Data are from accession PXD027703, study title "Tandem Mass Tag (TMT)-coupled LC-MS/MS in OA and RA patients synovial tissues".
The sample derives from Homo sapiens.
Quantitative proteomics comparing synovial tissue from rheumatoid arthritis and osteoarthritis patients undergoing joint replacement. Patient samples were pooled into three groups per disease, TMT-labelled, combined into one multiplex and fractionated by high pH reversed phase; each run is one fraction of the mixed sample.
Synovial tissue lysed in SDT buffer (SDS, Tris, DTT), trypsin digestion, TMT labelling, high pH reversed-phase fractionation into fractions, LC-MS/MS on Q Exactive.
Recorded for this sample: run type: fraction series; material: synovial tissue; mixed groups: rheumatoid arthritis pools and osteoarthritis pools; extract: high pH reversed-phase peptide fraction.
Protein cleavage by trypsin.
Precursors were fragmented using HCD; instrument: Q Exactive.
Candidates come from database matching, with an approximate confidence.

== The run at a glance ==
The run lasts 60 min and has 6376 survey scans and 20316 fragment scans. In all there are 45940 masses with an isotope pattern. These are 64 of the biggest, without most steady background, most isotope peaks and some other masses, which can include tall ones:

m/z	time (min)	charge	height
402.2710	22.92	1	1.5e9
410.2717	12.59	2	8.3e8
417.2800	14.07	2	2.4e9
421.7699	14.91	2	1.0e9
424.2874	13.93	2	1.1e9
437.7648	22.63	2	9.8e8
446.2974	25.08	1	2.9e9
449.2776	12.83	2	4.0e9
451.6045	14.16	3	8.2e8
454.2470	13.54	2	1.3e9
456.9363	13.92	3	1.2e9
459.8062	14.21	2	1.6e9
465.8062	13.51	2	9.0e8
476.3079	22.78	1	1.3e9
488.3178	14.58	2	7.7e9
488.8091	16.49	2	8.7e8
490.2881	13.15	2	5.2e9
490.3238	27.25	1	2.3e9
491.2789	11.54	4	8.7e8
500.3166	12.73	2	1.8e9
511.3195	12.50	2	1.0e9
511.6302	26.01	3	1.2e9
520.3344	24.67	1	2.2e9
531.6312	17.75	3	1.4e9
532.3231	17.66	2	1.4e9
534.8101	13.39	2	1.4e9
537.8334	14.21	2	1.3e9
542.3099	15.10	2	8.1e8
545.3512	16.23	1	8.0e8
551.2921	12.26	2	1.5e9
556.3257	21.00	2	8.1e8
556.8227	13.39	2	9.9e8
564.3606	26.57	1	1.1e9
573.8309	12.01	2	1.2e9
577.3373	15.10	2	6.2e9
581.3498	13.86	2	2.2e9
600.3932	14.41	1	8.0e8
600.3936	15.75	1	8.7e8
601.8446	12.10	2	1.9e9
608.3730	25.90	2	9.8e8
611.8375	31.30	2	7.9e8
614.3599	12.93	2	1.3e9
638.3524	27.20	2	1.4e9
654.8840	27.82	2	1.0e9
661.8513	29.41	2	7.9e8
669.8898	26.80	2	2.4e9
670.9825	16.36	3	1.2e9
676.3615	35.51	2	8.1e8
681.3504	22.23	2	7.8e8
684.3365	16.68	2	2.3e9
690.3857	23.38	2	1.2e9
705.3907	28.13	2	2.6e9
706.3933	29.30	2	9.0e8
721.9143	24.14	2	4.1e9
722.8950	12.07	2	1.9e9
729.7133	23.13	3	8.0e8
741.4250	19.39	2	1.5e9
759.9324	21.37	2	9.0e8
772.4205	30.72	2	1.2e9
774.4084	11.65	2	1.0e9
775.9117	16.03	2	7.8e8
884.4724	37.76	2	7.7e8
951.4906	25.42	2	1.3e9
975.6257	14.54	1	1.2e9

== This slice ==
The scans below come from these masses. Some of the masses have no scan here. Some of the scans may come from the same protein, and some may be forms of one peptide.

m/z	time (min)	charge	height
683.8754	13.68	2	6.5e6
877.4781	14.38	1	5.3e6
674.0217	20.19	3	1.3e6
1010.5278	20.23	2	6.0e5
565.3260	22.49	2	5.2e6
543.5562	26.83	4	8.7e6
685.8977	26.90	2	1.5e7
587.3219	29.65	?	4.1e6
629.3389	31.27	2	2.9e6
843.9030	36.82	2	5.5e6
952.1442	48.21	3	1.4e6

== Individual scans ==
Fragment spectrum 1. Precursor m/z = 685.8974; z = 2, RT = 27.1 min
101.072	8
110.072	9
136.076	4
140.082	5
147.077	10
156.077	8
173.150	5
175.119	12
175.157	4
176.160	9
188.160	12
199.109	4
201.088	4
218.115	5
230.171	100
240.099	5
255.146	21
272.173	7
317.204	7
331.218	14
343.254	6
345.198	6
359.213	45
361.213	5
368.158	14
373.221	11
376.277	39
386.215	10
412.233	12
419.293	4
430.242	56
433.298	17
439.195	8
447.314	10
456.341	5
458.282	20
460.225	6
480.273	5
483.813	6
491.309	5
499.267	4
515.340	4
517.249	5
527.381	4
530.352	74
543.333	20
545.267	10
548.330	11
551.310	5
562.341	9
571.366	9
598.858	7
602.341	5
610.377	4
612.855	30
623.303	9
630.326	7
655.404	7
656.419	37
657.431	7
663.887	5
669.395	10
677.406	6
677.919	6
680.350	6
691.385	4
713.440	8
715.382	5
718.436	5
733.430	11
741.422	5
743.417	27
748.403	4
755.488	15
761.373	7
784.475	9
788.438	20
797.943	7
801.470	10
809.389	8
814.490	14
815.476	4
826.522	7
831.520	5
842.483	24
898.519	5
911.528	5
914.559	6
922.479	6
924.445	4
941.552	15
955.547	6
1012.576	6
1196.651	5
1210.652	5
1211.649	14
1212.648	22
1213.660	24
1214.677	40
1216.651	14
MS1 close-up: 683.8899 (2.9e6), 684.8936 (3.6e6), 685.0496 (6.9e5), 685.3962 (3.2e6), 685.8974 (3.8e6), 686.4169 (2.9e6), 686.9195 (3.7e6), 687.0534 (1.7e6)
Fragment annotation: 175.119 [y1 +R], 272.173 [y2 +P], 373.221 [y3 +T], 545.267 [y5 +N[+0.9840]G], 715.382 [y7 +VA], 1012.576 [y10 +ALL], 359.213 [b1 +[+229.1629]-E], 430.242 [b2 +A], 543.333 [b3 +L], 656.419 [b4 +L], 755.488 [b5 +V], 826.522 [b6 +A], 941.552 [b7 +N[+0.9840]], 255.146 [y2-NH3], 412.233 [b2-H2O], 331.218 [a1], 515.340 [a3], 230.171 [cleaved tag]
Possible peptides: {"[+229.1629]-EALLVAN[+0.9840]GTPR": "almost certain"}
Source protein: Aldehyde dehydrogenase family 16 member A1 (ALDH16A1, Q8IZ83)

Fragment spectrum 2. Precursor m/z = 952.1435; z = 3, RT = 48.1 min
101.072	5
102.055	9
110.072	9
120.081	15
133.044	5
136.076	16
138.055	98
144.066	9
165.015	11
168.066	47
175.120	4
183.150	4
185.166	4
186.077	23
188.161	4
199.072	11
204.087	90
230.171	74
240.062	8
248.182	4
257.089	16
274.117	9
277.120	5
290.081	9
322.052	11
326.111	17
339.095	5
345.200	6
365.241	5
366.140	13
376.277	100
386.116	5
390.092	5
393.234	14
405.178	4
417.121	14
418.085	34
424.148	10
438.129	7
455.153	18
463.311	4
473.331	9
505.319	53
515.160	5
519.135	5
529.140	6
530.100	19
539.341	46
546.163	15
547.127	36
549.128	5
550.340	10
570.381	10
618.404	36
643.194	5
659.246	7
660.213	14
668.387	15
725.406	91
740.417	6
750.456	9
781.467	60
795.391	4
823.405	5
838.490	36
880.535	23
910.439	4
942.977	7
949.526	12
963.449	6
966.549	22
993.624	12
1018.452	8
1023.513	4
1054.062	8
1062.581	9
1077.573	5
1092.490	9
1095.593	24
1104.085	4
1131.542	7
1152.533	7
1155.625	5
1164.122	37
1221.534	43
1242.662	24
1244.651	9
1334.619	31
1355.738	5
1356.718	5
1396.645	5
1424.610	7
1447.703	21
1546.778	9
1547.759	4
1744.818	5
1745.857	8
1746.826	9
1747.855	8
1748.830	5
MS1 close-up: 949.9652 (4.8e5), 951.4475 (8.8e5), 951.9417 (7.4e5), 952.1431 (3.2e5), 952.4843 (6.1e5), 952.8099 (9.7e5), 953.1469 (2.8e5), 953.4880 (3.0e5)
Fragment annotation: 376.277 [y1 +K[+229.1629]], 505.319 [y2 +E], 618.404 [y3 +L], 781.467 [y4 +Y], 880.535 [y5 +V], 993.624 [y6 +L], 345.200 [b1 +[+229.1629]-D], 1018.452 [b7], 1131.542 [b8 +I], 138.055 [ox HexNAc fragment], 144.066 [ox HexNAc fragment], 168.066 [ox HexNAc-2H2O], 186.077 [ox HexNAc-H2O], 204.087 [ox HexNAc], 366.140 [ox HexHexNAc], 1062.581 [Y0++], 1164.122 [Y1++], 102.055 [immonium E], 136.076 [immonium Y], 230.171 [cleaved tag]
Possible peptides: {"[+229.1629]-DN[+730.2644]ATEEEILVYLEK[+229.1629]": "highly likely"}
Source protein: Prosaposin (PSAP, P07602)

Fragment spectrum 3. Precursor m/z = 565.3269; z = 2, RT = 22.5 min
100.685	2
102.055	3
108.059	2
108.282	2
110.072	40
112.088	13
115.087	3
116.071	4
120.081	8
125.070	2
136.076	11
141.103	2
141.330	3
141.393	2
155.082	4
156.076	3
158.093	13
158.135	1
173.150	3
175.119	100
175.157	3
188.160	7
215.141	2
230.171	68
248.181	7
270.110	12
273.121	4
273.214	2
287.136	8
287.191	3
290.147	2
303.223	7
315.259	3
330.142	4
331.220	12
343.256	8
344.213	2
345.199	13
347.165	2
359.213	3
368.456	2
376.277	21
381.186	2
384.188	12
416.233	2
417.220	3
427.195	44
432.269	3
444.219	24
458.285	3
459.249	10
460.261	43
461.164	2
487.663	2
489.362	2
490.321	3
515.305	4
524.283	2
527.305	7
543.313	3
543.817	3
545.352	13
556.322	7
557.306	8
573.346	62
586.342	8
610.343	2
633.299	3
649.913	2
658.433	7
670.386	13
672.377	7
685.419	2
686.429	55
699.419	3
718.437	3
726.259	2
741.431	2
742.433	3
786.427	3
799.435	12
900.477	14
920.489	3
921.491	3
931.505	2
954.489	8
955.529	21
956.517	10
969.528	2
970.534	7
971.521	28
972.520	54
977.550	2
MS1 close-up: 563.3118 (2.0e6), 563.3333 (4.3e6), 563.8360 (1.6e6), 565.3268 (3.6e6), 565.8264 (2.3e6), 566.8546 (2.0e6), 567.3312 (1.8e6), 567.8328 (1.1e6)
Fragment annotation: 175.119 [y1 +R], 290.147 [y2 +D], 347.165 [y3 +G], 444.219 [y4 +P], 557.306 [y5 +L], 670.386 [y6 +L], 799.435 [y7 +E], 331.220 [b1 +[+229.1629]-T], 460.261 [b2 +E], 573.346 [b3 +L], 686.429 [b4 +L], 955.529 [b7 +PGD], 158.093 [y1-NH3], 273.121 [y2-NH3], 330.142 [y3-NH3], 427.195 [y4-NH3], 303.223 [a1], 432.269 [a2], 545.352 [a3], 658.433 [a4], 556.322 [precursor-H2O++], 155.082 [int PG], 270.110 [int PGD], 102.055 [immonium E], 112.088 [immonium R-NH3], 230.171 [cleaved tag]
Possible peptides: {"[+229.1629]-TELLPGDR": "almost certain"}
Source protein: Insulin-like growth factor-binding protein 7 (IGFBP7, Q16270)

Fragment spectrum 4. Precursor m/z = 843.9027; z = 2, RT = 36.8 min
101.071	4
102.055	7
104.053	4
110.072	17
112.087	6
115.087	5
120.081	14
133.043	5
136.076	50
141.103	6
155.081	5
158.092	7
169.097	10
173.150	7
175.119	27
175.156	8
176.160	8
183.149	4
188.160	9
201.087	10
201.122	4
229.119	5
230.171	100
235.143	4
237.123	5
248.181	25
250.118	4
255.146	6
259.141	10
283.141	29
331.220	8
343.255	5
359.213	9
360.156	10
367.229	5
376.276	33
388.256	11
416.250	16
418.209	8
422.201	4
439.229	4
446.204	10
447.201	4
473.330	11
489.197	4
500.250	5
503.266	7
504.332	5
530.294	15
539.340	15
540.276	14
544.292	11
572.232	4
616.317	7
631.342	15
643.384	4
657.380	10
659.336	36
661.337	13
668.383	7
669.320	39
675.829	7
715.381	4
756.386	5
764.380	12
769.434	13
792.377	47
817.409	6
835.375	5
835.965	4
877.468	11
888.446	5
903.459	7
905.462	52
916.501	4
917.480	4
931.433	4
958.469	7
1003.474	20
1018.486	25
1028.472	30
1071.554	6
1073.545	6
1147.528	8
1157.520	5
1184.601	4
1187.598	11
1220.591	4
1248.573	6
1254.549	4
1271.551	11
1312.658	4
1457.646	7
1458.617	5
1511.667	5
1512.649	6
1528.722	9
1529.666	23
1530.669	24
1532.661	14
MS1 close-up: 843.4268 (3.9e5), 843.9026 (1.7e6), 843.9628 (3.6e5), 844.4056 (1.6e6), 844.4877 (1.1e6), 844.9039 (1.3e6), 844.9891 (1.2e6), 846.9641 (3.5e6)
Fragment annotation: 175.119 [y1 +R], 439.229 [y3 +YT], 540.276 [y4 +T], 669.320 [y5 +E], 1028.472 [y8 +PFD], 1157.520 [y9 +E], 1271.551 [y10 +N], 416.250 [b1 +[+229.1629]-W], 530.294 [b2 +N], 659.336 [b3 +E], 756.386 [b4 +P], 903.459 [b5 +F], 1018.486 [b6 +D], 1147.528 [b7 +E], 1248.573 [b8 +T], 158.092 [y1-NH3], 259.141 [y2-NH3], 422.201 [y3-NH3], 388.256 [a1], 631.342 [a3], 360.156 [int PFD], 489.197 [int EPFD], 102.055 [immonium E], 112.087 [immonium R-NH3], 120.081 [immonium F], 136.076 [immonium Y], 230.171 [cleaved tag]
Possible peptides: {"[+229.1629]-WNEPFDETYTR": "almost certain"}
Source protein: Serpin B9 (SERPINB9, P50453)
Probable second peptide in the scan: [+229.1629]-EQEVNELLQK[+229.1629] (2+, m/z 844.48): 376.276 [y1], 504.332 [y2], 616.317 [b3], 715.381 [b4], 958.469 [b6], 1071.554 [b7]

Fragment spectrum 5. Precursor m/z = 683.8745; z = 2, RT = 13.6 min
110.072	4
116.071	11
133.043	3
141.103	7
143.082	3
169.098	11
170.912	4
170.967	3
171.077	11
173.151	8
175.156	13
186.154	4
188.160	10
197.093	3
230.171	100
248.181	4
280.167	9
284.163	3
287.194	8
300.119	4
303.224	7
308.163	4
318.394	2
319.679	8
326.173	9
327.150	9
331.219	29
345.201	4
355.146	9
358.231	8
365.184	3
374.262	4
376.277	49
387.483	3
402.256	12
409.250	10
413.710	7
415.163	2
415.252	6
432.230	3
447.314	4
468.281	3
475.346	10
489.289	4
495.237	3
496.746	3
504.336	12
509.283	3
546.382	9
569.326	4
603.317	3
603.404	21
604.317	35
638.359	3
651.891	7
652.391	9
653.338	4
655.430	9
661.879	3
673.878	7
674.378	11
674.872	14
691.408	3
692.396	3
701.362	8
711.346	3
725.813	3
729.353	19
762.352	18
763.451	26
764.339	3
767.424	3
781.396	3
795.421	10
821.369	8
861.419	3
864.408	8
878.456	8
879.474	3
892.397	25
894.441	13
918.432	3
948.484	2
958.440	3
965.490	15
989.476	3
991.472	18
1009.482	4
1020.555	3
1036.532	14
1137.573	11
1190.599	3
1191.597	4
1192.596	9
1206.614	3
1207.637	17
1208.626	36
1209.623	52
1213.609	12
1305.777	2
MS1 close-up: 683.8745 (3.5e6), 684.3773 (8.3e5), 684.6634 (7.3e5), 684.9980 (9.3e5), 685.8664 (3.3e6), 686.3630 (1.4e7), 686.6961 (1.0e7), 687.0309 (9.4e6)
Fragment annotation: 376.277 [y1 +K[+229.1629]], 475.346 [y2 +V], 546.382 [y3 +A], 603.404 [y4 +G], 878.456 [y6 +DC[+57.0215]], 965.490 [y7 +S], 1036.532 [y8 +A], 331.219 [b1 +[+229.1629]-T], 402.256 [b2 +A], 489.289 [b3 +S], 604.317 [b4 +D], 764.339 [b5 +C[+57.0215]], 821.369 [b6 +G], 892.397 [b7 +A], 991.472 [b8 +V], 303.224 [a1], 374.262 [a2], 864.408 [a7], 674.872 [precursor-H2O++], 133.043 [immonium C(cam)], 230.171 [cleaved tag]
Possible peptides: {"[+229.1629]-TASDC[+57.0215]GAVK[+229.1629]": "almost certain"}
Source protein: Prosaposin (PSAP, P07602)

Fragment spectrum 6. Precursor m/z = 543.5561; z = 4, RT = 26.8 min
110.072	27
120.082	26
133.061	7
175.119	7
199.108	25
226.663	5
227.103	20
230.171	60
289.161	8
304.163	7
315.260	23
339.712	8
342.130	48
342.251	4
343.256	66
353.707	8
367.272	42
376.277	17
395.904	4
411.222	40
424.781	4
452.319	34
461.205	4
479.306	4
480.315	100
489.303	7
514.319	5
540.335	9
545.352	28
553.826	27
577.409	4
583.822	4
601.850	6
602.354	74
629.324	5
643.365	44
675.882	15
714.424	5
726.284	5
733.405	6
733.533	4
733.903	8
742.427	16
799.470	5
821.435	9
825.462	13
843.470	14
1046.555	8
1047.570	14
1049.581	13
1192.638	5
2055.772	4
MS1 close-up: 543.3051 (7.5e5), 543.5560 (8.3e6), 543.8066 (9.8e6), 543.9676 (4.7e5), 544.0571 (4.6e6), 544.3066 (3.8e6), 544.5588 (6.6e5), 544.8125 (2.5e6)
Fragment annotation: 376.277 [y1 +K[+229.1629]], 733.533 [y2 +K[+229.1629]], 367.272 [y2++], 424.781 [y3++ +D], 489.303 [y4++ +E], 553.826 [y5++ +E], 602.354 [y6++ +P], 675.882 [y7++ +F], 733.405 [y8++ +D], 343.256 [b1 +[+229.1629]-L], 480.315 [b2 +H], 353.707 [b4++ +PE], 821.435 [b5 +D], 411.222 [b5++], 315.260 [a1], 452.319 [a2], 199.108 [int PE-CO], 227.103 [int PE], 342.130 [int PED], 110.072 [immonium H], 120.082 [immonium F], 230.171 [cleaved tag], 733.903 [y8++ 13C]
Possible peptides: {"[+229.1629]-LHPEDFPEEDK[+229.1629]K[+229.1629]": "almost certain"}
Source protein: NADH dehydrogenase [ubiquinone] 1 subunit C2 (NDUFC2, O95298)

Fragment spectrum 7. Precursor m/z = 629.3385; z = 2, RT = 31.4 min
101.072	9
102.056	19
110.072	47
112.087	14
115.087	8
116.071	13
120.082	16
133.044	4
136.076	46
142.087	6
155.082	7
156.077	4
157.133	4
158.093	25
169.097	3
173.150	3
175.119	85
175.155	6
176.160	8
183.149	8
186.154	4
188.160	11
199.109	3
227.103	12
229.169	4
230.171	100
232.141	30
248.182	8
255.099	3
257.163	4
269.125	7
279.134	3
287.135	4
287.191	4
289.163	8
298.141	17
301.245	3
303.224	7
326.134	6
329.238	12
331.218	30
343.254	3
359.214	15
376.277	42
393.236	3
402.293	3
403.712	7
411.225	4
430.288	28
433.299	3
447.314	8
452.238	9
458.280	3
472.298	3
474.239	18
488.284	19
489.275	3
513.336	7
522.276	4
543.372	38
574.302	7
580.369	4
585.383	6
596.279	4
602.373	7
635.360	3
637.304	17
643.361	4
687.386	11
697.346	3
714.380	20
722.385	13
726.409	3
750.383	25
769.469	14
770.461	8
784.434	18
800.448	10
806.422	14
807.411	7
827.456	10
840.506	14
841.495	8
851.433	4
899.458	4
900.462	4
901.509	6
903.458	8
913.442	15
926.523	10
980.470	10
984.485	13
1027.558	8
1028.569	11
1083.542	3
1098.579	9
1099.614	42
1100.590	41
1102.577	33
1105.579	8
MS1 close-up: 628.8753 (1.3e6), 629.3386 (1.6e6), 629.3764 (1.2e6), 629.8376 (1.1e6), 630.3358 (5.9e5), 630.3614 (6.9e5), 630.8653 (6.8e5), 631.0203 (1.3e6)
Fragment annotation: 175.119 [y1 +R], 784.434 [y6], 899.458 [y7 +D], 359.214 [b1 +[+229.1629]-E], 474.239 [b2 +D], 637.304 [b3 +Y], 750.383 [b4 +L], 913.442 [b5 +Y], 984.485 [b6 +A], 1083.542 [b7 +V], 158.093 [y1-NH3], 257.163 [y2-NH3], 331.218 [a1], 102.056 [immonium E], 112.087 [immonium R-NH3], 136.076 [immonium Y], 230.171 [cleaved tag], 900.462 [y7 13C]
Possible peptides: {"[+229.1629]-EDYLYAVR": "almost certain"}
Source protein: NADH dehydrogenase [ubiquinone] 1 subunit C2 (NDUFC2, O95298) (or a close relative)

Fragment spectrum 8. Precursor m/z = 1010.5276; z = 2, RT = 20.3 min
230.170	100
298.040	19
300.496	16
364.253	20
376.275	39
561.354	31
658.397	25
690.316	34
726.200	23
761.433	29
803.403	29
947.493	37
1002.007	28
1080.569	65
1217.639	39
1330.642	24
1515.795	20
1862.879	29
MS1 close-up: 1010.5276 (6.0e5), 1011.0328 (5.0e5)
Fragment annotation: 376.275 [y1 +K[+229.1629]], 561.354 [y4 +GGA], 761.433 [y6 +AE], 1080.569 [y9 +GYV], 1217.639 [y10 +H], 690.316 [b5], 803.403 [b6 +L], 1330.642 [b11], 1002.007 [precursor-NH3++], 230.170 [cleaved tag]
Possible peptides: {"[+229.1629]-DSSGNLHGYVAEGGAK[+229.1629]": "highly likely"}
Source protein: Aldehyde dehydrogenase family 16 member A1 (ALDH16A1, Q8IZ83)

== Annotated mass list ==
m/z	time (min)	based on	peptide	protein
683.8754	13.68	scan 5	[+229.1629]-TASDC[+57.0215]GAVK[+229.1629]	PSAP
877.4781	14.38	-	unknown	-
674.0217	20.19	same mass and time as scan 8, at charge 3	[+229.1629]-DSSGNLHGYVAEGGAK[+229.1629]	ALDH16A1
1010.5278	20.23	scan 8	[+229.1629]-DSSGNLHGYVAEGGAK[+229.1629]	ALDH16A1
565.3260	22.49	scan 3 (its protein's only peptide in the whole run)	[+229.1629]-TELLPGDR	IGFBP7 (rests on one peptide)
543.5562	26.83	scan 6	[+229.1629]-LHPEDFPEEDK[+229.1629]K[+229.1629]	NDUFC2
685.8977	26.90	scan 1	[+229.1629]-EALLVAN[+0.9840]GTPR	ALDH16A1
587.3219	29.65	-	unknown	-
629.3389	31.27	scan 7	[+229.1629]-EDYLYAVR	NDUFC2 (or a close relative)
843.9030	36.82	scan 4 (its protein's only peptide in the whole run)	[+229.1629]-WNEPFDETYTR	SERPINB9 (rests on one peptide)
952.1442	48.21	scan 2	[+229.1629]-DN[+730.2644]ATEEEILVYLEK[+229.1629]	PSAP

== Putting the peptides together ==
- Scans 1 and 8: 2 peptides of Aldehyde dehydrogenase family 16 member A1 (ALDH16A1, Q8IZ83). These scans cover residues 414-424 and 549-564 of its 802 residues.
- Scans 2 and 5: 2 peptides of Prosaposin (PSAP, P07602). These scans cover residues 38-46 and 79-92 of its 524 residues.
- Scans 6 and 7: 2 peptides of NADH dehydrogenase [ubiquinone] 1 subunit C2 (NDUFC2, O95298). These scans cover residues 78-85 and 95-106 of its 119 residues. 1 of the peptides could also come from a close relative.